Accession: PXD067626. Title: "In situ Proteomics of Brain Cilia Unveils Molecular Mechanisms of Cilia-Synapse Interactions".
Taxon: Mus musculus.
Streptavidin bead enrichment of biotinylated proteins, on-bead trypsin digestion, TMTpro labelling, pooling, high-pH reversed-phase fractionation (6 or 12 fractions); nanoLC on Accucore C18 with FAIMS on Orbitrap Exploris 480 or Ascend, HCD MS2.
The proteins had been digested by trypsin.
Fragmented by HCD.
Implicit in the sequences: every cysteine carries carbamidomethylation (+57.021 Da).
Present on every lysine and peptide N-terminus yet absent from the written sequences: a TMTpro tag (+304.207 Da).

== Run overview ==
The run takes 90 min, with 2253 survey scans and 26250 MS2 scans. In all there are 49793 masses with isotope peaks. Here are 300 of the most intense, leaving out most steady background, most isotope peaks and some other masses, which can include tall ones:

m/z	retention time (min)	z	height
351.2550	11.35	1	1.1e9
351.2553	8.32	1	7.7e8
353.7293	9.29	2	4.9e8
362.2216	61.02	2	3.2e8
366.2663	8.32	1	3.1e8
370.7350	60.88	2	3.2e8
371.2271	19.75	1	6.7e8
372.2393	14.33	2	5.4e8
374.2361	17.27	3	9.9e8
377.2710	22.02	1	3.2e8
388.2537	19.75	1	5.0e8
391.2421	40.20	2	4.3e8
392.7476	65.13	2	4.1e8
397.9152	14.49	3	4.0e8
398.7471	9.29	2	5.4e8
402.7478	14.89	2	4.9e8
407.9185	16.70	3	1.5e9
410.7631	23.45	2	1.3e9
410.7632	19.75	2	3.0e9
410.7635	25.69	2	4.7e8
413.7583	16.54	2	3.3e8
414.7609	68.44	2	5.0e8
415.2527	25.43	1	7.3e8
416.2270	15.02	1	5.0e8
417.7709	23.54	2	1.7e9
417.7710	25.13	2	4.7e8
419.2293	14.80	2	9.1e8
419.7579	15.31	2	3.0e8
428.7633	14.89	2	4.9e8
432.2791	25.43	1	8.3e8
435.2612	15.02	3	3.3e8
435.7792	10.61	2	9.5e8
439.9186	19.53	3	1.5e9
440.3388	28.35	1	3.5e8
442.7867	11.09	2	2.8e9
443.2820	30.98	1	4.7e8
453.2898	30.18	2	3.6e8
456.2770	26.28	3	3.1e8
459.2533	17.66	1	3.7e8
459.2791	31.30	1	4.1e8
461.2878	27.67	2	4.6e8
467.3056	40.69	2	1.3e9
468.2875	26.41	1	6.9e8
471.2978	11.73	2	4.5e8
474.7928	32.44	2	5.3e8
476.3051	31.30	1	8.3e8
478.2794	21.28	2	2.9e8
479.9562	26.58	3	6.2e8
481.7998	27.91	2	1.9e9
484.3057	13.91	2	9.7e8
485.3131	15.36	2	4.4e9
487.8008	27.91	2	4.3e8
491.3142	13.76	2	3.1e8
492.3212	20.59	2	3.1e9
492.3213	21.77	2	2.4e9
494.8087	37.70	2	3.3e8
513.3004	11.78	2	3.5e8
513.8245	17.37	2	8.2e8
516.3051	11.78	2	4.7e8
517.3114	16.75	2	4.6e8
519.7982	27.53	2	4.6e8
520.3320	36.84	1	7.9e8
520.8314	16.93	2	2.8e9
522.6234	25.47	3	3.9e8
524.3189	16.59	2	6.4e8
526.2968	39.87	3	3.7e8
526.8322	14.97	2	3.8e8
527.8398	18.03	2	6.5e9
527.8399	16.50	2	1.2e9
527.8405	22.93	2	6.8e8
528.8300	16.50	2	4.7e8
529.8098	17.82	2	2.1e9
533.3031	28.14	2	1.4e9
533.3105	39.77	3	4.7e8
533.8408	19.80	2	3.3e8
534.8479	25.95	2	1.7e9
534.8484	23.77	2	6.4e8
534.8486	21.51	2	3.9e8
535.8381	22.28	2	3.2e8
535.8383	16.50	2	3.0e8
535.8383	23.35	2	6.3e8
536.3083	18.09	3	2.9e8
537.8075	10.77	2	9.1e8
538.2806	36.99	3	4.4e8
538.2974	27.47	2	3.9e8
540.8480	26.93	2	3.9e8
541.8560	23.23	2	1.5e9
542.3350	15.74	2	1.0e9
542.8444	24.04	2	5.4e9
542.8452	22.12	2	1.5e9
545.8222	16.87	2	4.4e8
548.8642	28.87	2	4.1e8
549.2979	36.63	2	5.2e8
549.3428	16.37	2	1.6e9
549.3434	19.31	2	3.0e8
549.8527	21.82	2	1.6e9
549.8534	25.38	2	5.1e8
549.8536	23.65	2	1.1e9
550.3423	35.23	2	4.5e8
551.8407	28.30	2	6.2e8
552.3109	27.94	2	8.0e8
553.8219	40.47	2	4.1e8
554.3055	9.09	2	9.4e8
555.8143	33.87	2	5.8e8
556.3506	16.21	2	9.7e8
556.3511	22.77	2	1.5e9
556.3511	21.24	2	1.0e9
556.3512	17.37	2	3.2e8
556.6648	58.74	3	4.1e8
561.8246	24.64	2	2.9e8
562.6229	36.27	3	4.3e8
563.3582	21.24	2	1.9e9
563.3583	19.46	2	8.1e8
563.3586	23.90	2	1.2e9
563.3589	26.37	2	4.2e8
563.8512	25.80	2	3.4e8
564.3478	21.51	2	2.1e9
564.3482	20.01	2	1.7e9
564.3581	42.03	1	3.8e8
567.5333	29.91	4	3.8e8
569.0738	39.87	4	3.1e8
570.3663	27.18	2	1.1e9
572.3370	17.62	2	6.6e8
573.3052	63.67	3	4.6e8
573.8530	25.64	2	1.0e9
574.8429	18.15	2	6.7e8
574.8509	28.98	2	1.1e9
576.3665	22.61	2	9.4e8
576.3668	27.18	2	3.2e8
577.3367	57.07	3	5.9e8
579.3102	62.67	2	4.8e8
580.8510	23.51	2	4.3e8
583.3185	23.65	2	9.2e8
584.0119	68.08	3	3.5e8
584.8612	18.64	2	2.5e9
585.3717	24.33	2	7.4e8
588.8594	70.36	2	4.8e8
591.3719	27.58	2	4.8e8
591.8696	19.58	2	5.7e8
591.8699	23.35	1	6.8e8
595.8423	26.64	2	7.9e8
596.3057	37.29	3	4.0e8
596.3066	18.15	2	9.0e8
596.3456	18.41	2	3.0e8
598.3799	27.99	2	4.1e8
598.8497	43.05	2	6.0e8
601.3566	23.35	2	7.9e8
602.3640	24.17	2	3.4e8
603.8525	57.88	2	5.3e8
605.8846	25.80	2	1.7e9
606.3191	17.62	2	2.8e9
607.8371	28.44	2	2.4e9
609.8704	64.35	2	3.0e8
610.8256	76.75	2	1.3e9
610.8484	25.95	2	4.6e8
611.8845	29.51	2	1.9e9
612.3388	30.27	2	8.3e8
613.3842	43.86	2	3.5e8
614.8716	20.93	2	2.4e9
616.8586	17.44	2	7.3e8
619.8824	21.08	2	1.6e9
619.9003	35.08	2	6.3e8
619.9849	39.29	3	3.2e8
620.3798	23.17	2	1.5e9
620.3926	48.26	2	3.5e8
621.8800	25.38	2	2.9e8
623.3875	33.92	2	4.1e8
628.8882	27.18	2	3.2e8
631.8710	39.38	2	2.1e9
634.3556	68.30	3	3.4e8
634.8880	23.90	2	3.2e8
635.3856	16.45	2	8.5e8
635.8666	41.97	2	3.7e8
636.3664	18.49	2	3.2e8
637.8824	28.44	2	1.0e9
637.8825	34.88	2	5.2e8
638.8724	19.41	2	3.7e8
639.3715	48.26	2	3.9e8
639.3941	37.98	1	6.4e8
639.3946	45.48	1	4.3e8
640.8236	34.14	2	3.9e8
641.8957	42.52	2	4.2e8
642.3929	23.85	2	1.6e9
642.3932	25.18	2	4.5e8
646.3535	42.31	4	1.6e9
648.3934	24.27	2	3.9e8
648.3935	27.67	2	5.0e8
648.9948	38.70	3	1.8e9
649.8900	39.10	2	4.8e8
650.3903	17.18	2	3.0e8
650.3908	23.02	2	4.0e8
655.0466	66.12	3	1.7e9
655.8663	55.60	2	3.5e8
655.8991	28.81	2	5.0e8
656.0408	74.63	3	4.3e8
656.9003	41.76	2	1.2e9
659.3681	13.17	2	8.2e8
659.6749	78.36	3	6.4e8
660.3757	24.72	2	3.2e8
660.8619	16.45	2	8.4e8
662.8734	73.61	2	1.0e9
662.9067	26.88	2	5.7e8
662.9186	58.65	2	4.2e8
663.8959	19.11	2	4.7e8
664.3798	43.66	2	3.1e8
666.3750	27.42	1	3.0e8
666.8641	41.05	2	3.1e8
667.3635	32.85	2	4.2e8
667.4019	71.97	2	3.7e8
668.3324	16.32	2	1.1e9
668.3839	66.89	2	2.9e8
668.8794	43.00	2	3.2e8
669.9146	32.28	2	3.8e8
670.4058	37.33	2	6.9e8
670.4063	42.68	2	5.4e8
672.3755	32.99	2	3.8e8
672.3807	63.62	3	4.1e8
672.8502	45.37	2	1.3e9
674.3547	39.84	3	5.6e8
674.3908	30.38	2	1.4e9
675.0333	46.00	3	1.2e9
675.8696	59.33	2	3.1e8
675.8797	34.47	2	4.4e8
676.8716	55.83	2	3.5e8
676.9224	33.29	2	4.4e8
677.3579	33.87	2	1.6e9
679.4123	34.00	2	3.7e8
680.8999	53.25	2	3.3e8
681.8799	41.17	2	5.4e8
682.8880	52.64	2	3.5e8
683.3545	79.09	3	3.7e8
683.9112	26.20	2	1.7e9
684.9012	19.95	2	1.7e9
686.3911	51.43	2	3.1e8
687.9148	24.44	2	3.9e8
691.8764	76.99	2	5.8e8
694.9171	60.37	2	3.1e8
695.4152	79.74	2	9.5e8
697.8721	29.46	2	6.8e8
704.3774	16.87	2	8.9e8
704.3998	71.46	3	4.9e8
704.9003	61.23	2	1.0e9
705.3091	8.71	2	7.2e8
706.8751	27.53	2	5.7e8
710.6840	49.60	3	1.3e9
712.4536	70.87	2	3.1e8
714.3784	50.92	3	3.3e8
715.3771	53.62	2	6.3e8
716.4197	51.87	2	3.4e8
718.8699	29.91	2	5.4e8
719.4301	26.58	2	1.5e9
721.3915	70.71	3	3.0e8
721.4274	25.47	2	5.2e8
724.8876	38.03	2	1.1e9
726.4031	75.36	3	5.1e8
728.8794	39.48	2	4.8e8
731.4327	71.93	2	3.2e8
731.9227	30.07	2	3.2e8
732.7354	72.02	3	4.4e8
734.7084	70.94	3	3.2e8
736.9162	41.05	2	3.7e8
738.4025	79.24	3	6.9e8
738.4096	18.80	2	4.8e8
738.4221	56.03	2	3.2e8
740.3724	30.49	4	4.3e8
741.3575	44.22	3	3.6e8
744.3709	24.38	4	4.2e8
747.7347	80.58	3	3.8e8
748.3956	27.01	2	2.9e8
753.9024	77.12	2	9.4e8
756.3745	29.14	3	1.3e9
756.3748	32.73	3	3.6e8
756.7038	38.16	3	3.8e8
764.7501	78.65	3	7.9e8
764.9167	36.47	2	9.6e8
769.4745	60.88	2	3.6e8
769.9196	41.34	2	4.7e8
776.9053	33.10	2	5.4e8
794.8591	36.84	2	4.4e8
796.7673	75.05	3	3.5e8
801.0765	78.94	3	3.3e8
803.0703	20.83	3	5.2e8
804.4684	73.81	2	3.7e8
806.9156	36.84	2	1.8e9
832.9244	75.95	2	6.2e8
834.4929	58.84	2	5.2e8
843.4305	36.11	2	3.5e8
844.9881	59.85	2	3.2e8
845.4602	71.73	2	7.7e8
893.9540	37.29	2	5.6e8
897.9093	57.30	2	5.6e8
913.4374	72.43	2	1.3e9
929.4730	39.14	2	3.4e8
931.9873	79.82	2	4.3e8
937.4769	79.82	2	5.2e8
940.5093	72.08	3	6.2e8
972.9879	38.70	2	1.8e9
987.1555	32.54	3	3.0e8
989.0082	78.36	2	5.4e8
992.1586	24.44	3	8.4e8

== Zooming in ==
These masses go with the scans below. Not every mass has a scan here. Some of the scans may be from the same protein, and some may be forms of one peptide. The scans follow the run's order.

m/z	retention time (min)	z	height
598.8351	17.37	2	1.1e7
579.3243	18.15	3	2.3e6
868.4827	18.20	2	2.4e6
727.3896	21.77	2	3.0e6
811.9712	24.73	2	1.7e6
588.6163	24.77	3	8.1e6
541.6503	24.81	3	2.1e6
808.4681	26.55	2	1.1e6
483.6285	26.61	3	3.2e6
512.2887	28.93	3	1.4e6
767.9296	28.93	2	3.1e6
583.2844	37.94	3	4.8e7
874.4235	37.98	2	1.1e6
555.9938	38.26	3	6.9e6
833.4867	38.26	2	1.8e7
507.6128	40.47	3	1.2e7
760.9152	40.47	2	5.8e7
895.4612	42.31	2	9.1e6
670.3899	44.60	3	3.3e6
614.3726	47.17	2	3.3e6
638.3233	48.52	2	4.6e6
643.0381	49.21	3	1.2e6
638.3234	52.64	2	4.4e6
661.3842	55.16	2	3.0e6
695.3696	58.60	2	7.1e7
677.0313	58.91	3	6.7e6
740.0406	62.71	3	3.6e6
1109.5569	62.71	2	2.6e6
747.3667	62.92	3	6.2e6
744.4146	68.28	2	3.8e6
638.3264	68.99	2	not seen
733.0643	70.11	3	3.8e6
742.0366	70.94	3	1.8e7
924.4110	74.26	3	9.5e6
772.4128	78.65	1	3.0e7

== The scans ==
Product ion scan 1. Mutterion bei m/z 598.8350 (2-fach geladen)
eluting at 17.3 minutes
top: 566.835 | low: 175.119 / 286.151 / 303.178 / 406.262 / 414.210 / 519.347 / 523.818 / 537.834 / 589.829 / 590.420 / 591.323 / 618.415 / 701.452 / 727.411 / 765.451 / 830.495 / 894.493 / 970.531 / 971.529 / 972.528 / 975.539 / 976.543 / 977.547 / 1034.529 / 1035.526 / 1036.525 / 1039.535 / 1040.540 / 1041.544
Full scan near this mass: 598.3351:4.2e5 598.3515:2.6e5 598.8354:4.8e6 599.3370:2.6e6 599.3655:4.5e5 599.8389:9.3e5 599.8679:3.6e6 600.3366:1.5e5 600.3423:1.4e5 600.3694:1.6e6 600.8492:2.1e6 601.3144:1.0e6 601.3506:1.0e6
Peptide candidates:
1) TLVM[Oxidation]EQR: almost certain, 99%
Protein: Solute carrier family 12 member 5 (Slc12a5, Q91V14)
Ion assignments: 175.119 = y1, 286.151 = y2-17, 303.178 = y2, 406.262 = b1, 414.210 = y3-18, 519.347 = b2, 566.835 = precursor-64^2+, 589.829 = precursor-18^2+, 590.420 = a3, 618.415 = b3, 701.452 = b4-64, 727.411 = y6-64, 765.451 = b4, 830.495 = b5-64, 894.493 = b5

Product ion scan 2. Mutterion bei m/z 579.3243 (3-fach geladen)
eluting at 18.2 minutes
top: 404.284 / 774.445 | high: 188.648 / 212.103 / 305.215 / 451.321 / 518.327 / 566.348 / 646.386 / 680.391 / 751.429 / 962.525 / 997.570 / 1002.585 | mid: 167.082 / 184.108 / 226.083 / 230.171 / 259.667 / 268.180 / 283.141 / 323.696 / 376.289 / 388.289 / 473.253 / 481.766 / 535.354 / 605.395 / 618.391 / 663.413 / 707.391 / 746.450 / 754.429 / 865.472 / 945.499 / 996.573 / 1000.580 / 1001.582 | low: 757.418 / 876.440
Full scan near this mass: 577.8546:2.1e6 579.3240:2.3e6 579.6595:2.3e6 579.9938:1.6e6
Peptide candidates:
1) VNQQPNANDK: almost certain, 99%
Protein: Ubiquitin carboxyl-terminal hydrolase 14 (Usp14, Q9JMA1)
Ion assignments: 184.108 = int. PN-28, 212.103 = int. PN, 283.141 = int. PNA, 305.215 = tag ion, 376.289 = a1, 404.284 = b1, 451.321 = y1, 473.253 = y6-17^2+, 481.766 = y6^2+, 518.327 = b2, 566.348 = y2, 618.391 = a3, 646.386 = b3, 680.391 = y3, 746.450 = a4, 751.429 = y4, 757.418 = b4-17, 774.445 = b4, 865.472 = y5, 945.499 = y6-17, 962.525 = y6

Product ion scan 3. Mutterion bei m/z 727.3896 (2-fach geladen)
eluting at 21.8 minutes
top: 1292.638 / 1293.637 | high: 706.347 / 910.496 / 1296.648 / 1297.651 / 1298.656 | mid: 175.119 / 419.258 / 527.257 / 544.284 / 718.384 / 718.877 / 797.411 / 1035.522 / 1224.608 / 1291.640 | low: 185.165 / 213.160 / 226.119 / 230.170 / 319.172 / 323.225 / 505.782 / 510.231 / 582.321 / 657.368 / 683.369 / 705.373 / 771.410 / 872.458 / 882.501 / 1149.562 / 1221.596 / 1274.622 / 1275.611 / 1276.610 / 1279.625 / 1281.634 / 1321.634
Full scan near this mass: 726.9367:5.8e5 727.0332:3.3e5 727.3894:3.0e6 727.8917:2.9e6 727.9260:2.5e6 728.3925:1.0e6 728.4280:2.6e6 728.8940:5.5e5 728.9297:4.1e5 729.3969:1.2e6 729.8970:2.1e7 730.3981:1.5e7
Peptide candidates:
1) NYTNLPQGSR: almost certain, 99%
Protein: Solute carrier family 12 member 5 (Slc12a5, Q91V14)
Ion assignments: 175.119 = y1, 319.172 = y3, 419.258 = b1, 527.257 = y5-17, 544.284 = y5, 582.321 = b2, 657.368 = y6, 683.369 = b3, 718.384 = precursor-18^2+, 718.877 = precursor-17^2+, 771.410 = y7, 797.411 = b4, 872.458 = y8, 882.501 = a5, 910.496 = b5, 1035.522 = y9

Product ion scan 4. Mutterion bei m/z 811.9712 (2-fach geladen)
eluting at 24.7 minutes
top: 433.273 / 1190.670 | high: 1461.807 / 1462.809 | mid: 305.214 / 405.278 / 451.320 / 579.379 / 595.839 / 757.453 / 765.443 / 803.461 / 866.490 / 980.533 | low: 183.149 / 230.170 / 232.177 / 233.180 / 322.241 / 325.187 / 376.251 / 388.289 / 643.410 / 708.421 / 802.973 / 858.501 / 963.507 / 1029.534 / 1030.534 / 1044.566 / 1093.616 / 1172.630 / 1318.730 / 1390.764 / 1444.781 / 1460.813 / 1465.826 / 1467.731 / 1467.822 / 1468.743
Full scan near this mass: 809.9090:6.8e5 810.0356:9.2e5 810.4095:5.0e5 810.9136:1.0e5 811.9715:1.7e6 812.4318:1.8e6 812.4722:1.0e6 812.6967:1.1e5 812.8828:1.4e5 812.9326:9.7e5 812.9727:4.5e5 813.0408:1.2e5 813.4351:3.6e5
Peptide candidates:
1) QPLNTGEQK: almost certain, 99%
Protein: Ubiquitin carboxyl-terminal hydrolase 34 (Usp34, Q6ZQ93)
Ion assignments: 305.214 = tag ion, 325.187 = int. PLN, 405.278 = a1, 433.273 = b1, 451.320 = y1, 579.379 = y2, 595.839 = y8^2+, 643.410 = b3, 708.421 = y3, 757.453 = b4, 765.443 = y4, 802.973 = precursor-18^2+, 803.461 = precursor-17^2+, 858.501 = b5, 866.490 = y5, 963.507 = y6-17, 980.533 = y6, 1044.566 = b7, 1093.616 = y7, 1172.630 = b8, 1190.670 = y8

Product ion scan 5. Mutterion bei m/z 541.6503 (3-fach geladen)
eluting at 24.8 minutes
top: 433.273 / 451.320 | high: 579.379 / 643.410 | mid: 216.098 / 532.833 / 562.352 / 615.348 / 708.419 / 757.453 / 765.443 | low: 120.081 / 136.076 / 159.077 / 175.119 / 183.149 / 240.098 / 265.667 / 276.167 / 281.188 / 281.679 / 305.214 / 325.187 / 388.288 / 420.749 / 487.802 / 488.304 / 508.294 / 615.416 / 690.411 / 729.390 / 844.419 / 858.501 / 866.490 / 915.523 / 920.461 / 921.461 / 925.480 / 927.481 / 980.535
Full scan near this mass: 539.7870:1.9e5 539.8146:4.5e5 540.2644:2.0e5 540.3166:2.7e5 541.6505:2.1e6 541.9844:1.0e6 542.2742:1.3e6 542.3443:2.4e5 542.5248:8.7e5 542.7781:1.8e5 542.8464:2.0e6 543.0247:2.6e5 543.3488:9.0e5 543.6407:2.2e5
The same neutral mass as scan 4, in a different charge state and at about the same time. Shared peaks include that scan's b4, b5, y1, y2, y3, y4, y5 and y6.
Peptide candidates:
1) QPLNTGEQK: almost certain, 99%
Protein: Ubiquitin carboxyl-terminal hydrolase 34 (Usp34, Q6ZQ93)
Ion assignments: 159.077 = int. TG, 216.098 = int. NT, 281.679 = y2-17^2+, 305.214 = tag ion, 325.187 = int. PLN, 433.273 = b1, 451.320 = y1, 562.352 = y2-17, 579.379 = y2, 615.416 = a3, 643.410 = b3, 690.411 = y3-18, 708.419 = y3, 757.453 = b4, 765.443 = y4, 858.501 = b5, 866.490 = y5, 915.523 = b6, 980.535 = y6

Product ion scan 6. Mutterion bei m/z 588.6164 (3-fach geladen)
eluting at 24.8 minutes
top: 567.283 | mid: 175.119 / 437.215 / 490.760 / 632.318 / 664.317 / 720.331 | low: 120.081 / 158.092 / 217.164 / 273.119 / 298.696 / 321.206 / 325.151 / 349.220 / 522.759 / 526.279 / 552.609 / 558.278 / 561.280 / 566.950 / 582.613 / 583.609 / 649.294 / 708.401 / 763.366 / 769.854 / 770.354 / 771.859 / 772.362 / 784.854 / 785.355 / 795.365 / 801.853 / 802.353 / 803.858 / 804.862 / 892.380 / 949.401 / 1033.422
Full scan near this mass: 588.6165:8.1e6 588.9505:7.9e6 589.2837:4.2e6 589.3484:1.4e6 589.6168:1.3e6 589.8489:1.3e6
Peptide candidates:
1) RYTM[Oxidation]GDAPDFDR: highly likely, 90%
Protein: Glutathione S-transferase Mu 1 (Gstm1, P10649)
Ion assignments: 120.081 = Imm-F, 158.092 = y1-17, 175.119 = y1, 273.119 = y2-17, 325.151 = y5^2+, 437.215 = y3, 522.759 = b6^2+, 558.278 = b7^2+, 567.283 = precursor-64^3+, 582.613 = precursor-18^3+, 649.294 = y5, 664.317 = b9^2+, 708.401 = b3-17, 720.331 = y6, 795.365 = b11^2+, 892.380 = y8

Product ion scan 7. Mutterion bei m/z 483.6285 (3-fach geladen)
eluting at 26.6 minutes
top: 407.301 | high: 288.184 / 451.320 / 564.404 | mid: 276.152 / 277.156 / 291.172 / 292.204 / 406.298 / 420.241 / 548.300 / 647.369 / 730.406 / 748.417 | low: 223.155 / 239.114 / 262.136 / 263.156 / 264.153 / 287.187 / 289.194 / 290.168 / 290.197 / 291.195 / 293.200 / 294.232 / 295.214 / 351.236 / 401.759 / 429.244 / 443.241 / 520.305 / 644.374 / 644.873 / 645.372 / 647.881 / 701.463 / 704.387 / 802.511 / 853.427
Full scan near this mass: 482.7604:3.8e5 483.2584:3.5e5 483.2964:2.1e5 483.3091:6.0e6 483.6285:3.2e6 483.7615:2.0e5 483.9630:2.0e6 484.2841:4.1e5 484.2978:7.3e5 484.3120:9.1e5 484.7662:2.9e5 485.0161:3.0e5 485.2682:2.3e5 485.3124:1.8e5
Peptide candidates:
1) NVETHLK: less likely, 35%
2) NVTEHLK: less likely, 35%
The peaks leave doubt about the order of one residue pair.
Ion assignments under the best match: 351.236 = y3^2+, 401.759 = y4^2+, 443.241 = b5^2+, 451.320 = y1, 564.404 = y2, 647.369 = b3, 701.463 = y3, 730.406 = b4-18, 748.417 = b4, 802.511 = y4

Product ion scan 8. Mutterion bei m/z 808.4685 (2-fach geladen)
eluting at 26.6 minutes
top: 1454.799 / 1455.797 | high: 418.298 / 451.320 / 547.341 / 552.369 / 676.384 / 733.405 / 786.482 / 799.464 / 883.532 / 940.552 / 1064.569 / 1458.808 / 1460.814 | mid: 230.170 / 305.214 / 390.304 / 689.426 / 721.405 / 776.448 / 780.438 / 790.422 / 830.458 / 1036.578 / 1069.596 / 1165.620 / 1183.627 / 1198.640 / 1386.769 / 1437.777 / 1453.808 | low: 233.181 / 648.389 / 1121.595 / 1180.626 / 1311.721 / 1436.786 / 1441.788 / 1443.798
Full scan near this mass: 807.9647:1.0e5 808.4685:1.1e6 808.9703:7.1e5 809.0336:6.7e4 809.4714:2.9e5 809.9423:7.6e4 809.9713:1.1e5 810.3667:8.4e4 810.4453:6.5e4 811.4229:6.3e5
Peptide candidates:
1) LEEGPPHTK: almost certain, 99%
Protein: Solute carrier family 12 member 5 (Slc12a5, Q91V14) (or a close relative)
Ion assignments: 305.214 = tag ion, 390.304 = a1, 418.298 = b1, 451.320 = y1, 547.341 = b2, 552.369 = y2, 648.389 = a3, 676.384 = b3, 689.426 = y3, 733.405 = b4, 786.482 = y4, 799.464 = precursor-18^2+, 830.458 = b5, 883.532 = y5, 940.552 = y6, 1036.578 = a7, 1064.569 = b7, 1069.596 = y7, 1165.620 = b8, 1180.626 = y8-18, 1198.640 = y8

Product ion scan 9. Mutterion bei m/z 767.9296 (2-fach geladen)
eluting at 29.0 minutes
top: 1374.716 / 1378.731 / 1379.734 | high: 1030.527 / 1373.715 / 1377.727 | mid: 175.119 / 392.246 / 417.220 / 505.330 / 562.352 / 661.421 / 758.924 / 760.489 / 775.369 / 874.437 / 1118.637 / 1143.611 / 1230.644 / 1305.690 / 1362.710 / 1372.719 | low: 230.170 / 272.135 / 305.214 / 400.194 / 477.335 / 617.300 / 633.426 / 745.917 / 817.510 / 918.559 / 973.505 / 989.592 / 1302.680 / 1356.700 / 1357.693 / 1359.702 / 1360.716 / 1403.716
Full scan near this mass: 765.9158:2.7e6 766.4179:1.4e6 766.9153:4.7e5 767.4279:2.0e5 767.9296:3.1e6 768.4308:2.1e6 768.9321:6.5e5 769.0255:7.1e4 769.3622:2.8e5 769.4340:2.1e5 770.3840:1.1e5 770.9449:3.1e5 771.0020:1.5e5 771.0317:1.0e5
Peptide candidates:
1) SIGVVGTAEQNR: almost certain, 99%
Protein: D-dopachrome decarboxylase (Ddt, O35215)
Ion assignments: 175.119 = y1, 272.135 = y2-17, 305.214 = tag ion, 392.246 = b1, 400.194 = y3-17, 417.220 = y3, 477.335 = a2, 505.330 = b2, 562.352 = b3, 617.300 = y5, 633.426 = a4, 661.421 = b4, 758.924 = precursor-18^2+, 760.489 = b5, 775.369 = y7, 817.510 = b6, 874.437 = y8, 918.559 = b7, 973.505 = y9, 989.592 = b8, 1030.527 = y10, 1118.637 = b9, 1143.611 = y11

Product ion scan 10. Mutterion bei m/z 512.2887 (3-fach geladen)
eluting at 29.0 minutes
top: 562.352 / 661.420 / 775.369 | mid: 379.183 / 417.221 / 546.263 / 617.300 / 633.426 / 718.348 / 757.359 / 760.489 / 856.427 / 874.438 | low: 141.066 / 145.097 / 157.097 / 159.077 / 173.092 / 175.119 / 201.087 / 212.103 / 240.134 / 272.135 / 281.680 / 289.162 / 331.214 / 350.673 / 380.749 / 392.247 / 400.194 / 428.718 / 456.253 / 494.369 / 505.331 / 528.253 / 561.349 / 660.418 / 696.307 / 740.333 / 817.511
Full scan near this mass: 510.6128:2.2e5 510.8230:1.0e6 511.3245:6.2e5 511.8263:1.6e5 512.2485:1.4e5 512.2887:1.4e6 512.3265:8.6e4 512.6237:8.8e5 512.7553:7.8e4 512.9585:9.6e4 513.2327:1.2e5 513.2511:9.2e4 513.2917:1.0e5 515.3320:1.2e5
The same neutral mass as scan 9, in a different charge state and at about the same time. Shared peaks include scan 9's b4, b5, b6, y1, y3, y5, y7 and y8.
Peptide candidates:
1) SIGVVGTAEQNR: almost certain, 99%
Protein: D-dopachrome decarboxylase (Ddt, O35215)
Ion assignments: 141.066 = int. GT-18, 145.097 = int. TA-28, 157.097 = int. GV, 159.077 = int. GT, 173.092 = int. TA, 175.119 = y1, 201.087 = int. AE, 272.135 = y2-17, 289.162 = y2, 350.673 = y6-18^2+, 379.183 = y7-18^2+, 392.247 = b1, 400.194 = y3-17, 417.221 = y3, 428.718 = y8-18^2+, 505.331 = b2, 528.253 = y4-18, 546.263 = y4, 562.352 = b3, 617.300 = y5, 633.426 = a4, 661.420 = b4, 718.348 = y6, 757.359 = y7-18, 760.489 = b5, 775.369 = y7, 817.511 = b6, 856.427 = y8-18, 874.438 = y8

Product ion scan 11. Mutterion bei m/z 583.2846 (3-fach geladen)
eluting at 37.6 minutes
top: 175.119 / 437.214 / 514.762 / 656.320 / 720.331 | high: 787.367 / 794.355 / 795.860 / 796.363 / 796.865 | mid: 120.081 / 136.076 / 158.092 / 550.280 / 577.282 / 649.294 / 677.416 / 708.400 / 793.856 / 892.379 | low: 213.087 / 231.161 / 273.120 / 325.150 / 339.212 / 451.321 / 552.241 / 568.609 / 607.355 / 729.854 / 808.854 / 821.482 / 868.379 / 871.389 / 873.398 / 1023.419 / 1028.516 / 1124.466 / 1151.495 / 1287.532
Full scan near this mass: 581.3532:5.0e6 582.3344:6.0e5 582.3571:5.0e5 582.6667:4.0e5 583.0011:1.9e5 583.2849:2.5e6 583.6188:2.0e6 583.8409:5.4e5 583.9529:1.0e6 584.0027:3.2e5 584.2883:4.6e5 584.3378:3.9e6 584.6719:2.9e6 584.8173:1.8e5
Compared with scan 6, this peptide measures about 16.00 Da lighter. Recurring here: that scan's y1, y3, y5, y5^2+, y6 and y8. Shifted by that mass, divided by the ion's charge: scan 6's b6^2+ to 514.762, b7^2+ to 550.280, b9^2+ to 656.320, b11^2+ to 787.367.
Peptide candidates:
1) RYTMGDAPDFDR: almost certain, 99%
Protein: Glutathione S-transferase Mu 1 (Gstm1, P10649)
Ion assignments: 120.081 = Imm-F, 136.076 = Imm-Y, 158.092 = y1-17, 175.119 = y1, 213.087 = int. PD, 231.161 = b1^2+, 273.120 = y2-17, 325.150 = y5^2+, 437.214 = y3, 514.762 = b6^2+, 550.280 = b7^2+, 552.241 = y4, 577.282 = precursor-18^3+, 607.355 = b2-17, 649.294 = y5, 656.320 = b9^2+, 708.400 = b3-17, 720.331 = y6, 729.854 = b10^2+, 787.367 = b11^2+, 892.379 = y8, 1023.419 = y9, 1028.516 = b6, 1124.466 = y10, 1287.532 = y11

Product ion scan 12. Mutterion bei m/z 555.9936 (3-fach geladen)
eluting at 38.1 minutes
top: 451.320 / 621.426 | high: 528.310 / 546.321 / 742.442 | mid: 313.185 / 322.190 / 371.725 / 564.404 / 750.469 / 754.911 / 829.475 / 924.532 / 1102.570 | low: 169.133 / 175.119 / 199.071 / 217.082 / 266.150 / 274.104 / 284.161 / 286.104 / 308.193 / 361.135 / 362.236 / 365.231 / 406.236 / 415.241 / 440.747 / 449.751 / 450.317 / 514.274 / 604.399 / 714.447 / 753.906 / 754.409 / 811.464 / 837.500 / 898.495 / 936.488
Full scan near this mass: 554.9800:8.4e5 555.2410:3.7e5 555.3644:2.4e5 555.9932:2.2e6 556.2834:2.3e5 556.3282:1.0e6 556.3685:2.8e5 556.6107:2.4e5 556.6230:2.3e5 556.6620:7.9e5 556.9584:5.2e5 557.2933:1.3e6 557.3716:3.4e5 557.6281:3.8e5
Peptide candidates:
1) GPSPVSSEGIK: almost certain, 99%
Protein: Solute carrier family 12 member 5 (Slc12a5, Q91V14)
Ion assignments: 199.071 = int. SE-18, 217.082 = int. SE, 266.150 = int. SPV-18, 274.104 = int. SEG, 284.161 = int. SPV, 361.135 = int. SSEG, 362.236 = b1, 451.320 = y1, 528.310 = b3-18, 546.321 = b3, 564.404 = y2, 604.399 = y3-17, 621.426 = y3, 714.447 = a5, 742.442 = b5, 750.469 = y4, 811.464 = b6-18, 829.475 = b6, 837.500 = y5, 898.495 = b7-18, 924.532 = y6, 1102.570 = b9

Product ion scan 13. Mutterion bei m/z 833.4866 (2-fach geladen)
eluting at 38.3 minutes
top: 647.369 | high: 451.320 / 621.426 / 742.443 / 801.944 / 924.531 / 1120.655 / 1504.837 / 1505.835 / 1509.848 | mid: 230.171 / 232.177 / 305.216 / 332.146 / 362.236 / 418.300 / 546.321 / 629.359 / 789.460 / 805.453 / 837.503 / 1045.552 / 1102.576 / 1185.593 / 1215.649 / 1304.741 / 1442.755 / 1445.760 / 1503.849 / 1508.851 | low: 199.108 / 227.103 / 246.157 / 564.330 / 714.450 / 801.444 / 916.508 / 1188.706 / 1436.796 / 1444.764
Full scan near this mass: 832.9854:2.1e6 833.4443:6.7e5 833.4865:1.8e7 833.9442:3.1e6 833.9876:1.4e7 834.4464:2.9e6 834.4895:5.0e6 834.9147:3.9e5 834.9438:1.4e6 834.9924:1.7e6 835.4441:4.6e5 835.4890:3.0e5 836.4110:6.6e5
Same neutral mass as scan 12, at another charge and at about the same time. Shared peaks include that scan's b1, b3, b5, b9, y1, y3, y5 and y6.
Peptide candidates:
1) GPSPVSSEGIK: almost certain, 99%
Protein: Solute carrier family 12 member 5 (Slc12a5, Q91V14)
Ion assignments: 305.216 = tag ion, 362.236 = b1, 451.320 = y1, 546.321 = b3, 621.426 = y3, 714.450 = a5, 742.443 = b5, 837.503 = y5, 916.508 = b7, 924.531 = y6, 1045.552 = b8, 1102.576 = b9, 1120.655 = y8, 1215.649 = b10, 1304.741 = y10

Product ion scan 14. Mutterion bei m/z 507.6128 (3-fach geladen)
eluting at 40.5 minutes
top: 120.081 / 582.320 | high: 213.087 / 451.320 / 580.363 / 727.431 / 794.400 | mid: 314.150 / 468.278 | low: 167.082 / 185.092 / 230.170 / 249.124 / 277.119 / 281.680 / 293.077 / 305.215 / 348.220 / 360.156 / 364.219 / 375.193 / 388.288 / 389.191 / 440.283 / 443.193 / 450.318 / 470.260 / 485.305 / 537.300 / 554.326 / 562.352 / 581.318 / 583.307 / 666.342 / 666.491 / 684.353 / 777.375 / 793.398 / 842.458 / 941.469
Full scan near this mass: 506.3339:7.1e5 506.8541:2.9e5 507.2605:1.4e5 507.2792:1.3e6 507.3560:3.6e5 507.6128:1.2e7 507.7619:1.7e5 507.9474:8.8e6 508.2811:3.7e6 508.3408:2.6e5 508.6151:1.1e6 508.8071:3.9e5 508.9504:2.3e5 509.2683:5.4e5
Peptide candidates:
1) YNPDFEK: almost certain, 99%
Protein: Glutathione S-transferase Mu 1 (Gstm1, P10649)
Ion assignments: 120.081 = Imm-F, 185.092 = int. PD-28, 213.087 = int. PD, 249.124 = int. FE-28, 277.119 = int. FE, 281.680 = y2-18^2+, 305.215 = tag ion, 360.156 = int. PDF, 364.219 = y3^2+, 440.283 = a1, 451.320 = y1, 468.278 = b1, 470.260 = y5^2+, 554.326 = a2, 562.352 = y2-18, 580.363 = y2, 582.320 = b2, 727.431 = y3, 777.375 = b4-17, 794.400 = b4, 842.458 = y4, 941.469 = b5

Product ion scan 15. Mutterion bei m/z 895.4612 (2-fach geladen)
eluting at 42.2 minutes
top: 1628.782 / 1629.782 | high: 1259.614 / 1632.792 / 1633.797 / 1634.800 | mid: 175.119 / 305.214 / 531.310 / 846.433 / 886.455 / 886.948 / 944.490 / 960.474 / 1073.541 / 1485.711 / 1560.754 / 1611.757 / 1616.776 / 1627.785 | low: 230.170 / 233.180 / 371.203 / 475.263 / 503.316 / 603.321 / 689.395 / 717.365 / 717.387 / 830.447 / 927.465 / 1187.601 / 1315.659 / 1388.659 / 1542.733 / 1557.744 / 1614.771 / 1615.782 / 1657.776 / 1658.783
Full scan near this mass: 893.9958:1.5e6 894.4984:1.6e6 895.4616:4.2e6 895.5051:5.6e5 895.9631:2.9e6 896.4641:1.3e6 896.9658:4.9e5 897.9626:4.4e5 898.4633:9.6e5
Peptide candidates:
1) PEWENLNQSNVR: almost certain, 99%
Protein: Solute carrier family 12 member 5 (Slc12a5, Q91V14)
Ion assignments: 175.119 = y1, 305.214 = tag ion, 371.203 = y3-17, 475.263 = y4, 503.316 = a2, 531.310 = b2, 603.321 = y5, 689.395 = a3, 717.365 = y6, 717.387 = b3, 830.447 = y7, 846.433 = b4, 886.455 = precursor-18^2+, 886.948 = precursor-17^2+, 927.465 = y8-17, 944.490 = y8, 960.474 = b5, 1187.601 = b7, 1259.614 = y10, 1315.659 = b8, 1388.659 = y11

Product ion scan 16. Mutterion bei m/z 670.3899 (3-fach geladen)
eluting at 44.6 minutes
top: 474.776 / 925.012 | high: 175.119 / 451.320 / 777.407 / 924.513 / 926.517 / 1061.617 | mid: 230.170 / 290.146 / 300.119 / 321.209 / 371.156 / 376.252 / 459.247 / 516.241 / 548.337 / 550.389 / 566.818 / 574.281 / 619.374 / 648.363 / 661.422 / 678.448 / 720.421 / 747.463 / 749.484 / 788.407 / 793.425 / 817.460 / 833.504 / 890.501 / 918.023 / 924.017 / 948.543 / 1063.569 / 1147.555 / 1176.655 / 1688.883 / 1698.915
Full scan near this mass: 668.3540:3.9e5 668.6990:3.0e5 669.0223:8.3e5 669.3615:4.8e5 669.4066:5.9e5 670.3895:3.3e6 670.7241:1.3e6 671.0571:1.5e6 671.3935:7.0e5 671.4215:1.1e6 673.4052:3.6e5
Peptide candidates:
1) AATATILDKPEDR: almost certain, 99%
Protein: D-dopachrome decarboxylase (Ddt, O35215)
Ion assignments: 175.119 = y1, 290.146 = y2, 376.252 = b1, 474.776 = y5^2+, 516.241 = y4, 548.337 = b3, 619.374 = b4, 661.422 = int. LDK, 720.421 = b5, 747.463 = b9^2+, 817.460 = y12^2+, 833.504 = b6, 918.023 = b12^2+, 948.543 = y5, 1061.617 = b8, 1063.569 = y6, 1176.655 = y7

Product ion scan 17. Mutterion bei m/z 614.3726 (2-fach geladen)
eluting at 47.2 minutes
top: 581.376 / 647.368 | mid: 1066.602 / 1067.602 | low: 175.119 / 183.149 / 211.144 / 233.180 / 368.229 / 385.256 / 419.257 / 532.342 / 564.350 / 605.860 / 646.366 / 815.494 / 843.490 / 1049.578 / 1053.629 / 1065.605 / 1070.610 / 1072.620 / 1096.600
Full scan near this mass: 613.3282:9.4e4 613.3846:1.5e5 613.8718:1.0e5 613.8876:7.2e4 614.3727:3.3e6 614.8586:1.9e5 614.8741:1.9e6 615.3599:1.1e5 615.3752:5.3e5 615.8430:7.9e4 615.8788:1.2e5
Peptide candidates:
1) NLDPVPLR: almost certain, 99%
Protein: Ubiquitin carboxyl-terminal hydrolase 34 (Usp34, Q6ZQ93)
Ion assignments: 175.119 = y1, 183.149 = int. PL-28, 211.144 = int. PL, 368.229 = y3-17, 385.256 = y3, 419.257 = b1, 532.342 = b2, 564.350 = y5-17, 581.376 = y5, 605.860 = precursor-17^2+, 647.368 = b3, 815.494 = a5, 843.490 = b5, 1053.629 = b7

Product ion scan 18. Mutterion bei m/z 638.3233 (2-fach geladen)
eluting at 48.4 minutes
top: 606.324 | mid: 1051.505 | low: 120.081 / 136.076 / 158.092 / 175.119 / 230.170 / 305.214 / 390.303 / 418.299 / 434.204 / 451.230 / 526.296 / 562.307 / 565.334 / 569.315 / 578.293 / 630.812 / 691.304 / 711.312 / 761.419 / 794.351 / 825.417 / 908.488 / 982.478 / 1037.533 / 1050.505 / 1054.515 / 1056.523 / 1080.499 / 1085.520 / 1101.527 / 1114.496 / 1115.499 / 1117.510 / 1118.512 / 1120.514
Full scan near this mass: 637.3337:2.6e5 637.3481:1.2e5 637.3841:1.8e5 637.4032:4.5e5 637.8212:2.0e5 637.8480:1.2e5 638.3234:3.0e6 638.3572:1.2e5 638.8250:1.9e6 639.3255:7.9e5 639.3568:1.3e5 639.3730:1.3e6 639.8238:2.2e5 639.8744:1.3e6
Peptide candidates:
1) IM[Oxidation]MEFER: almost certain, 99%
Protein: Charged multivesicular body protein 2a (Chmp2a, Q9DB34)
Ion assignments: 120.081 = Imm-F, 158.092 = y1-17, 175.119 = y1, 305.214 = tag ion, 390.303 = a1, 418.299 = b1, 434.204 = y3-17, 451.230 = y3, 565.334 = b2, 606.324 = precursor-64^2+, 711.312 = y5, 761.419 = b4-64, 794.351 = y6-64, 825.417 = b4, 908.488 = b5-64, 1037.533 = b6-64, 1101.527 = b6

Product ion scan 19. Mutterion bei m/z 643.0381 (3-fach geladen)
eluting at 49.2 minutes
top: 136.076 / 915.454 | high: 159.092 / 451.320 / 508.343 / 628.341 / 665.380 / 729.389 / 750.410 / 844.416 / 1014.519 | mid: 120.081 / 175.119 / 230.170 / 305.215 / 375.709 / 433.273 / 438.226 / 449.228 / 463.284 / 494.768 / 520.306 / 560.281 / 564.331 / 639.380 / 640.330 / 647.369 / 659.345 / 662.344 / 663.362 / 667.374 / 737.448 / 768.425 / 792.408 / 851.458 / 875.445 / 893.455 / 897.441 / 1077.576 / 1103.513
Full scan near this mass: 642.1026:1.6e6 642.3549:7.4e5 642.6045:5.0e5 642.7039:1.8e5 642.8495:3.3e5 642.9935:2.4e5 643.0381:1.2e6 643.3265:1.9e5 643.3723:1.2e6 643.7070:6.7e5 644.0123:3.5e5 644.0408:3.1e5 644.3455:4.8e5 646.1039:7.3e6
Peptide candidates:
1) ETQETLALTQGK: highly likely, 95%
Protein: Liprin-alpha 1 (Ppfia1, B8QI33)
Ion assignments: 305.215 = tag ion, 451.320 = y1, 508.343 = y2, 663.362 = b3, 737.448 = y4, 792.408 = b4, 875.445 = b5-18, 893.455 = b5, 1077.576 = b7

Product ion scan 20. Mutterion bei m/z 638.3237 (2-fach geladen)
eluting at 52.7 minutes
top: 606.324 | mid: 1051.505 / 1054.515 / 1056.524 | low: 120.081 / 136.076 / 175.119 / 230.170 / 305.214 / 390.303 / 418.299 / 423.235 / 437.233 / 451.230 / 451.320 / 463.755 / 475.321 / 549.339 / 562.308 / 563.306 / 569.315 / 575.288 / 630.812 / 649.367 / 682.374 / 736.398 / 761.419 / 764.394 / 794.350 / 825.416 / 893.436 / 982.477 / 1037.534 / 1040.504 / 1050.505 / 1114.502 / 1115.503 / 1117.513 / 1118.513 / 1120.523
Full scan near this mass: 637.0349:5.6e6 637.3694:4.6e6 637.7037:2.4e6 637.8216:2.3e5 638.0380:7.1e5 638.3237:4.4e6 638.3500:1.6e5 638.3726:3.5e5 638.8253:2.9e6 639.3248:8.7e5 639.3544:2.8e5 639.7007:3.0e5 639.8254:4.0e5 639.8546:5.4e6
Same precursor as scan 18, but 4 min later. A modification may sit on another residue here, which would move the fragments between the two sites. The peaks in common include that scan's b1, b4, y1 and y3.
Peptide candidates:
1) IMM[Oxidation]EFER: highly likely, 85%
Protein: Charged multivesicular body protein 2a (Chmp2a, Q9DB34)
Ion assignments: 120.081 = Imm-F, 175.119 = y1, 305.214 = tag ion, 390.303 = a1, 418.299 = b1, 451.230 = y3, 549.339 = b2, 606.324 = precursor-64^2+, 761.419 = b4-64, 794.350 = y6-64, 825.416 = b4, 1037.534 = b6-64

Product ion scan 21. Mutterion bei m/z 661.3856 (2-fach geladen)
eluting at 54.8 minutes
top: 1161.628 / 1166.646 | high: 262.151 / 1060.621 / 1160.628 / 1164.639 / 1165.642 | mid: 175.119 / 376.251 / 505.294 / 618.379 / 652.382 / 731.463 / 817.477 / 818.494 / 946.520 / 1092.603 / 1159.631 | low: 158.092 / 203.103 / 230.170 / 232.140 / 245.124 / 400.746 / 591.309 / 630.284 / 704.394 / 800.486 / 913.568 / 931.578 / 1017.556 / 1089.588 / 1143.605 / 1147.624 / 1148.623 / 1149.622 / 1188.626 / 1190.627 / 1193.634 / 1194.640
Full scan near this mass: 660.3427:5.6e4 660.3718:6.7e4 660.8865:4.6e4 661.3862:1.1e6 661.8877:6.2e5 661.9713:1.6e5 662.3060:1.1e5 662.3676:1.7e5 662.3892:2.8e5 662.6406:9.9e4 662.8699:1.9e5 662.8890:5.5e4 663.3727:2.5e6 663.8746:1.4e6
Peptide candidates:
1) AEILSLESR: almost certain, 99%
Protein: RING finger protein 214 (Rnf214, Q8BFU3)
Ion assignments: 158.092 = y1-17, 175.119 = y1, 245.124 = y2-17, 262.151 = y2, 376.251 = b1, 505.294 = b2, 591.309 = y5, 618.379 = b3, 652.382 = precursor-18^2+, 704.394 = y6, 731.463 = b4, 800.486 = b5-18, 817.477 = y7, 818.494 = b5, 913.568 = b6-18, 931.578 = b6, 946.520 = y8, 1060.621 = b7

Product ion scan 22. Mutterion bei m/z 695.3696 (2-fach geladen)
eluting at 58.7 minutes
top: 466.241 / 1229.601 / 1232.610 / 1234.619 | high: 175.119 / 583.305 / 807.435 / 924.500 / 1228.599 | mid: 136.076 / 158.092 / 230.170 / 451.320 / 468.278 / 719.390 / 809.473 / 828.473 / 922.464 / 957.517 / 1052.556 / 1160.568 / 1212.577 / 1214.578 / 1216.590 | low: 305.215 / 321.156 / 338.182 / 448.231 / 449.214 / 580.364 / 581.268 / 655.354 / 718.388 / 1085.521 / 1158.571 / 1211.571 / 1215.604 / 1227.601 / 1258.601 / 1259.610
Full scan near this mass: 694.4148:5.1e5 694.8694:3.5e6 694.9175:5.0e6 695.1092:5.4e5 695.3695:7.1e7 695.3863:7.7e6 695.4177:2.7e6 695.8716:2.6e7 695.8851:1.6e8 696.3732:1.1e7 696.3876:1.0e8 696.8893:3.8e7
Peptide candidates:
1) YDILDQYR: almost certain, 99%
Protein: Glutathione S-transferase Mu 1 (Gstm1, P10649) (or a close relative)
Ion assignments: 136.076 = Imm-Y, 158.092 = y1-17, 175.119 = y1, 305.215 = tag ion, 321.156 = y2-17, 338.182 = y2, 448.231 = y3-18, 449.214 = y3-17, 466.241 = y3, 468.278 = b1, 581.268 = y4, 583.305 = b2, 807.435 = y6, 809.473 = b4, 922.464 = y7, 924.500 = b5, 1052.556 = b6

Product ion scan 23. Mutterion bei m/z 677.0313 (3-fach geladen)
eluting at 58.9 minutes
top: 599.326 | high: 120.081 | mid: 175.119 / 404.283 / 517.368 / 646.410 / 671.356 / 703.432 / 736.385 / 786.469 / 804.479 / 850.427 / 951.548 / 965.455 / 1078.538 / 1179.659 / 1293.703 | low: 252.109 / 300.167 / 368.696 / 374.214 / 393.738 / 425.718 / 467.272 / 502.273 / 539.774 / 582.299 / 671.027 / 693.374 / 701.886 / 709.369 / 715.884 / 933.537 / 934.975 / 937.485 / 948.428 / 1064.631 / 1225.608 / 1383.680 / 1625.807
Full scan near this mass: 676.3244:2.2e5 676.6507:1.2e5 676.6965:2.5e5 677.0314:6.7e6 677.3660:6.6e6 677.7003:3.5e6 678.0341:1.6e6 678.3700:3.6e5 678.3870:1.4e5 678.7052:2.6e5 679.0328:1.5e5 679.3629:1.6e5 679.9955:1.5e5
Peptide candidates:
1) VLEGTFLDNHPQAQR: almost certain, 99%
Protein: Solute carrier family 12 member 5 (Slc12a5, Q91V14)
Ion assignments: 120.081 = Imm-F, 175.119 = y1, 252.109 = int. NH, 300.167 = y5^2+, 368.696 = y6^2+, 374.214 = y3, 404.283 = b1, 425.718 = y7^2+, 502.273 = y4, 517.368 = b2, 539.774 = y9^2+, 582.299 = y5-17, 599.326 = y5, 646.410 = b3, 671.027 = precursor-18^3+, 671.356 = precursor-17^3+, 703.432 = b4, 715.884 = b10^2+, 736.385 = y6, 786.469 = b5-18, 804.479 = b5, 850.427 = y7, 933.537 = b6-18, 948.428 = y8-17, 951.548 = b6, 965.455 = y8, 1064.631 = b7, 1078.538 = y9, 1179.659 = b8, 1225.608 = y10, 1293.703 = b9, 1383.680 = y12, 1625.807 = y14

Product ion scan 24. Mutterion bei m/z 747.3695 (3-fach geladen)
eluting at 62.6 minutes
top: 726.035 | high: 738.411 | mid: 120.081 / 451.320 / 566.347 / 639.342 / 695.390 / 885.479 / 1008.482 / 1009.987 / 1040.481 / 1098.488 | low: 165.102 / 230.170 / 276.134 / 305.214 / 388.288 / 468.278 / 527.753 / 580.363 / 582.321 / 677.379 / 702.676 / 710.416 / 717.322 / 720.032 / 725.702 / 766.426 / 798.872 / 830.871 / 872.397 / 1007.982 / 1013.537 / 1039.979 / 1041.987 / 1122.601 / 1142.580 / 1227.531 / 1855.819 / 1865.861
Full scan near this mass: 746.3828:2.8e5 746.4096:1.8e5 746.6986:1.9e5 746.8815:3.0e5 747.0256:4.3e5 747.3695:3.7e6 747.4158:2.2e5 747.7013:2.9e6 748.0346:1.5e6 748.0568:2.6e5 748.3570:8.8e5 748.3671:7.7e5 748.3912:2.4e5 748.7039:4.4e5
Peptide candidates:
1) M[Oxidation]LLEYTDSSYDEK and a sodium ion in place of a proton (+21.982 Da), position not fixed by the fragments: about even, 40%
Protein: Glutathione S-transferase Mu 1 (Gstm1, P10649), if the peptide is right
Ion assignments: 305.214 = tag ion, 451.320 = y1, 580.363 = y2, 677.379 = y3-18, 695.390 = y3, 717.322 = y9^2+, 726.035 = precursor-64^3+

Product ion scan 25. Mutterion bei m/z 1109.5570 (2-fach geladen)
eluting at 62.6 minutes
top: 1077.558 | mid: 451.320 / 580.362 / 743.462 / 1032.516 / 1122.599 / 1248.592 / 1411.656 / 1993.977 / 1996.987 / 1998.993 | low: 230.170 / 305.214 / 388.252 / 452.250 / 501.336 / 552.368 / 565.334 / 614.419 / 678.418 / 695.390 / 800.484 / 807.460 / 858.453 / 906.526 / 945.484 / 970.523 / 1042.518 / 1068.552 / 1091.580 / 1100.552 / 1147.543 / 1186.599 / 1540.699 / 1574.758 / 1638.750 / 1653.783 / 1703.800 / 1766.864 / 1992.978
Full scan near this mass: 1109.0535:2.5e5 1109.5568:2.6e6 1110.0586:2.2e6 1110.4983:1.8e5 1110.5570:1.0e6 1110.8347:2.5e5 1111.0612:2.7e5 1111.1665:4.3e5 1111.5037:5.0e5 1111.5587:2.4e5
Peptide candidates:
1) M[Oxidation]LLEYTDSSYDEK: almost certain, 99%
Protein: Glutathione S-transferase Mu 1 (Gstm1, P10649)
Ion assignments: 305.214 = tag ion, 451.320 = y1, 452.250 = b1, 501.336 = b2-64, 565.334 = b2, 580.362 = y2, 614.419 = b3-64, 678.418 = b3, 695.390 = y3, 743.462 = b4-64, 807.460 = b4, 858.453 = y4, 906.526 = b5-64, 945.484 = y5, 970.523 = b5, 1032.516 = y6, 1077.558 = precursor-64^2+, 1100.552 = precursor-18^2+, 1122.599 = b7-64, 1147.543 = y7, 1186.599 = b7, 1248.592 = y8, 1411.656 = y9, 1540.699 = y10, 1574.758 = b11-64, 1638.750 = b11, 1653.783 = y11, 1703.800 = b12-64, 1766.864 = y12

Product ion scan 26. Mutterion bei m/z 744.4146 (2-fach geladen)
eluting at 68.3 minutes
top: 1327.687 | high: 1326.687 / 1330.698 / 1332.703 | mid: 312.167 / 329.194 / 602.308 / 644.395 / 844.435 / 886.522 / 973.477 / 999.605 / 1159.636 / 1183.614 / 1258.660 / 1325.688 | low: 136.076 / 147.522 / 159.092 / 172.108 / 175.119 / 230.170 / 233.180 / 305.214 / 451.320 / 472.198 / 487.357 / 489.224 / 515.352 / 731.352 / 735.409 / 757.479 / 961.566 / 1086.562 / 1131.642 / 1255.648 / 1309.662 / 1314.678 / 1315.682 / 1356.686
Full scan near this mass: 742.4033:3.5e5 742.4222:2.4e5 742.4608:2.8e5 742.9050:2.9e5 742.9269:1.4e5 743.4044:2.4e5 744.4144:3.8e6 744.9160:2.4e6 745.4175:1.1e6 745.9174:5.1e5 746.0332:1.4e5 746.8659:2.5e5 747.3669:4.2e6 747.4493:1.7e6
Peptide candidates:
1) PLELELCPGR: almost certain, 99%
Protein: N-acetylneuraminate-9-phosphate synthase (Nans, Q99J77)
Ion assignments: 175.119 = y1, 305.214 = tag ion, 312.167 = y3-17, 329.194 = y3, 472.198 = y4-17, 487.357 = a2, 489.224 = y4, 515.352 = b2, 602.308 = y5, 644.395 = b3, 731.352 = y6, 735.409 = precursor-18^2+, 757.479 = b4, 844.435 = y7, 886.522 = b5, 973.477 = y8, 999.605 = b6, 1086.562 = y9, 1131.642 = a7, 1159.636 = b7

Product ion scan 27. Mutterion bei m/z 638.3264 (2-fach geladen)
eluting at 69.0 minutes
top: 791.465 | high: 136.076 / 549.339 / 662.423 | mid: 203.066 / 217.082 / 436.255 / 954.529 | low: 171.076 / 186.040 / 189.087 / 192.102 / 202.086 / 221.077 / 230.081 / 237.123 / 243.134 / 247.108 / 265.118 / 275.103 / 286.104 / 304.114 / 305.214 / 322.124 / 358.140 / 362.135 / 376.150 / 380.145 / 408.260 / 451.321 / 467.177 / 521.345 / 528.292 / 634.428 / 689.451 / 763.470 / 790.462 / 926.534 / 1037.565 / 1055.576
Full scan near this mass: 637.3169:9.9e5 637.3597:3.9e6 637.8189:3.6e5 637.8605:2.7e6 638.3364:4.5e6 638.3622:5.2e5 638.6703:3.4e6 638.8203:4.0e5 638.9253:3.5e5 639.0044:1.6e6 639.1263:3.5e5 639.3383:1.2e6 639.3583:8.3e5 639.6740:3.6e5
Peptide candidates:
1) MLLEYTDS: almost certain, 99%
Protein: Glutathione S-transferase Mu 1 (Gstm1, P10649)
Ion assignments: 136.076 = Imm-Y, 189.087 = int. TD-28, 203.066 = y2-18, 217.082 = int. TD, 221.077 = y2, 237.123 = int. YT-28, 243.134 = int. LE, 247.108 = int. YT-18, 265.118 = int. YT, 304.114 = y3-18, 305.214 = tag ion, 322.124 = y3, 362.135 = int. YTD-18, 380.145 = int. YTD, 408.260 = a1, 436.255 = b1, 467.177 = y4-18, 521.345 = a2, 549.339 = b2, 634.428 = a3, 662.423 = b3, 763.470 = a4, 791.465 = b4, 926.534 = a5, 954.529 = b5, 1037.565 = b6-18, 1055.576 = b6

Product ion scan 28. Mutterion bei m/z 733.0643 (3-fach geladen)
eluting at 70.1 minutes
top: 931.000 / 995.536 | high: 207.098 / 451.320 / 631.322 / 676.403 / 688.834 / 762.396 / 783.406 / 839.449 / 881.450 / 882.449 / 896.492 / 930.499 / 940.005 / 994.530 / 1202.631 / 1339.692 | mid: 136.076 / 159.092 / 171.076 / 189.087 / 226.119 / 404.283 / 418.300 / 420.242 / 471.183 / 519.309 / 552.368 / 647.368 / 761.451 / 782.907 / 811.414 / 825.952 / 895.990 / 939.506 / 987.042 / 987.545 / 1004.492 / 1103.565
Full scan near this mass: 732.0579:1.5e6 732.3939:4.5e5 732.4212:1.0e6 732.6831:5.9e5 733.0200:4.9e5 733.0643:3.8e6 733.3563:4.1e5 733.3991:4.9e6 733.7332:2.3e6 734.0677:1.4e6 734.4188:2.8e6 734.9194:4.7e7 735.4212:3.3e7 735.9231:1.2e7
Peptide candidates:
1) VDQDQNVVHPQLLSLTS: almost certain, 99%
Protein: Solute carrier family 12 member 5 (Slc12a5, Q91V14)
Ion assignments: 189.087 = y2-18, 207.098 = y2, 226.119 = int. PQ, 404.283 = b1, 519.309 = b2, 647.368 = b3, 762.396 = b4, 782.907 = b11^2+, 783.406 = b11^2+ iso1, 839.449 = b12^2+, 895.990 = b13^2+, 896.492 = b13^2+ iso1, 930.499 = b14-18^2+, 931.000 = b14-17^2+, 939.506 = b14^2+, 940.005 = b14^2+ iso1, 987.042 = b15-18^2+, 987.545 = b15-18^2+ iso1, 1004.492 = b6, 1103.565 = b7, 1202.631 = b8, 1339.692 = b9

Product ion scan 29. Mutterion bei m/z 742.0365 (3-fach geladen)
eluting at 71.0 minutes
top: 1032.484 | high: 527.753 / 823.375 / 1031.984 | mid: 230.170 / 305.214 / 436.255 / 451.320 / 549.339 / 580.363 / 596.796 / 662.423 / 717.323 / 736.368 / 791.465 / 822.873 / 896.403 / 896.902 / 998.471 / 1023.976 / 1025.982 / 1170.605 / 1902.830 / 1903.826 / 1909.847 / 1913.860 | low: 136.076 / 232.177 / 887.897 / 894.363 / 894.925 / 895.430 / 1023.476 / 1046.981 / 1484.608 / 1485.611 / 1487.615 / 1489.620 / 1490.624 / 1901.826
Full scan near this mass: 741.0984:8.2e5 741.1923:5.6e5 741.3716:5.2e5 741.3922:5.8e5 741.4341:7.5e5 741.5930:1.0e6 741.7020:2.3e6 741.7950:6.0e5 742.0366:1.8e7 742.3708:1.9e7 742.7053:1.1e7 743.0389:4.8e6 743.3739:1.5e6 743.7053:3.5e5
Peptide candidates: unidentified

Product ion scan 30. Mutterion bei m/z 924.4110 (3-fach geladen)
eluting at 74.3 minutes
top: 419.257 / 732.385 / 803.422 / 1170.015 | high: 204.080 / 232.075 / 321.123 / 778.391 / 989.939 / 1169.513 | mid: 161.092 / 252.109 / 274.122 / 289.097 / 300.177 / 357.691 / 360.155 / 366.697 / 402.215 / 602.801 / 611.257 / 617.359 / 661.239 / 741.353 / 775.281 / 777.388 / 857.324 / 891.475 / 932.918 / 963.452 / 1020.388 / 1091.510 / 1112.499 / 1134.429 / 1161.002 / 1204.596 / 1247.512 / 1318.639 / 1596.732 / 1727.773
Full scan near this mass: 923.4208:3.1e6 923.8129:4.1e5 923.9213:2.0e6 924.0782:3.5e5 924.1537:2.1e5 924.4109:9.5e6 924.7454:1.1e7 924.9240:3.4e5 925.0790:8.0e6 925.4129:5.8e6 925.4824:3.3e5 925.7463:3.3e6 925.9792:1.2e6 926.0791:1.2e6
Peptide candidates:
1) NPTDACQLNYDMHNPFDICAA: almost certain, 99%
Protein: Coatomer subunit alpha (Copa, Q8CIE6)
Ion assignments: 161.092 = y2, 204.080 = int. AC-28, 232.075 = int. AC, 252.109 = int. HN, 274.122 = int. IC, 289.097 = int. CQ, 321.123 = y3, 360.155 = int. PFD, 419.257 = b1, 617.359 = b3, 732.385 = b4, 803.422 = b5, 932.918 = b13^2+, 963.452 = b6, 989.939 = b14^2+, 1091.510 = b7, 1161.002 = b17-17^2+, 1169.513 = b17^2+, 1170.015 = b17^2+ iso1, 1204.596 = b8, 1318.639 = b9, 1596.732 = b11, 1727.773 = b12

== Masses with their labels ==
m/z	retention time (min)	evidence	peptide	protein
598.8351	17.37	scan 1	TLVM[Oxidation]EQR	Slc12a5
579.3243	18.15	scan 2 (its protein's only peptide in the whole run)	VNQQPNANDK	Usp14 (rests on one peptide)
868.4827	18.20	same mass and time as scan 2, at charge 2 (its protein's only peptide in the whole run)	VNQQPNANDK	Usp14 (rests on one peptide)
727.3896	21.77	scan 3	NYTNLPQGSR	Slc12a5
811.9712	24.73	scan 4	QPLNTGEQK	Usp34
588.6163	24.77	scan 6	RYTM[Oxidation]GDAPDFDR	Gstm1
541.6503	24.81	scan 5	QPLNTGEQK	Usp34
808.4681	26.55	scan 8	LEEGPPHTK	Slc12a5 (or a close relative)
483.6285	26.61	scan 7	NVETHLK (only a guess)	-
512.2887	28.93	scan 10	SIGVVGTAEQNR	Ddt
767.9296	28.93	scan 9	SIGVVGTAEQNR	Ddt
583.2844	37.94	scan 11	RYTMGDAPDFDR	Gstm1
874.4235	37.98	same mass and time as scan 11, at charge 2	RYTMGDAPDFDR	Gstm1
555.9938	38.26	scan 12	GPSPVSSEGIK	Slc12a5
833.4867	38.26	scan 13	GPSPVSSEGIK	Slc12a5
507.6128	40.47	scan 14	YNPDFEK	Gstm1
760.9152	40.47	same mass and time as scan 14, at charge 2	YNPDFEK	Gstm1
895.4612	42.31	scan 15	PEWENLNQSNVR	Slc12a5
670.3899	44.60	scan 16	AATATILDKPEDR	Ddt
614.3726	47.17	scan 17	NLDPVPLR	Usp34
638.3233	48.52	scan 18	IM[Oxidation]MEFER	Chmp2a
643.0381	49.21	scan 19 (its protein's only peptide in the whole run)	ETQETLALTQGK	Ppfia1 (rests on one peptide)
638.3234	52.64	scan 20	IMM[Oxidation]EFER	Chmp2a
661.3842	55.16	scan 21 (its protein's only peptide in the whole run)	AEILSLESR	Rnf214 (rests on one peptide)
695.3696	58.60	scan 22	YDILDQYR	Gstm1 (or a close relative)
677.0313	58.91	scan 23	VLEGTFLDNHPQAQR	Slc12a5
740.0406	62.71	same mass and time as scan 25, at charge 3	M[Oxidation]LLEYTDSSYDEK	Gstm1
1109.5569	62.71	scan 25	M[Oxidation]LLEYTDSSYDEK	Gstm1
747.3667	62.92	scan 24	M[Oxidation]LLEYTDSSYDEK + a sodium ion in place of a proton (+21.982 Da) (site open) (only a guess)	Gstm1, if the peptide is right
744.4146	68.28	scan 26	PLELELCPGR	Nans
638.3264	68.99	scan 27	MLLEYTDS	Gstm1
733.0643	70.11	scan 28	VDQDQNVVHPQLLSLTS	Slc12a5
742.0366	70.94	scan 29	not assigned	-
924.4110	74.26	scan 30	NPTDACQLNYDMHNPFDICAA	Copa
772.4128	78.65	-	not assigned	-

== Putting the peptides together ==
- Scans 1, 3, 8, 12, 13, 15, 23 and 28: 7 peptides of Solute carrier family 12 member 5 (Slc12a5, Q91V14). These scans cover residues 90-99, 683-691, 703-719, 733-747, 929-935, 1042-1052 and 1059-1070 of its 1138 residues. 1 of the peptides could also come from a close relative.
- Scans 4, 5 and 17: 2 peptides of Ubiquitin carboxyl-terminal hydrolase 34 (Usp34, Q6ZQ93). These scans cover residues 435-442 and 2006-2014 of its 3582 residues.
- Scans 6, 11, 14, 22, 25 and 27: 5 peptides of Glutathione S-transferase Mu 1 (Gstm1, P10649). These scans cover residues 19-43, 116-122 and 161-168 of its 218 residues. 1 of the peptides could also come from a close relative. Scan 24 may belong here too.
- Scans 9, 10 and 16: 2 peptides of D-dopachrome decarboxylase (Ddt, O35215). These scans cover residues 25-37 and 64-75 of its 118 residues.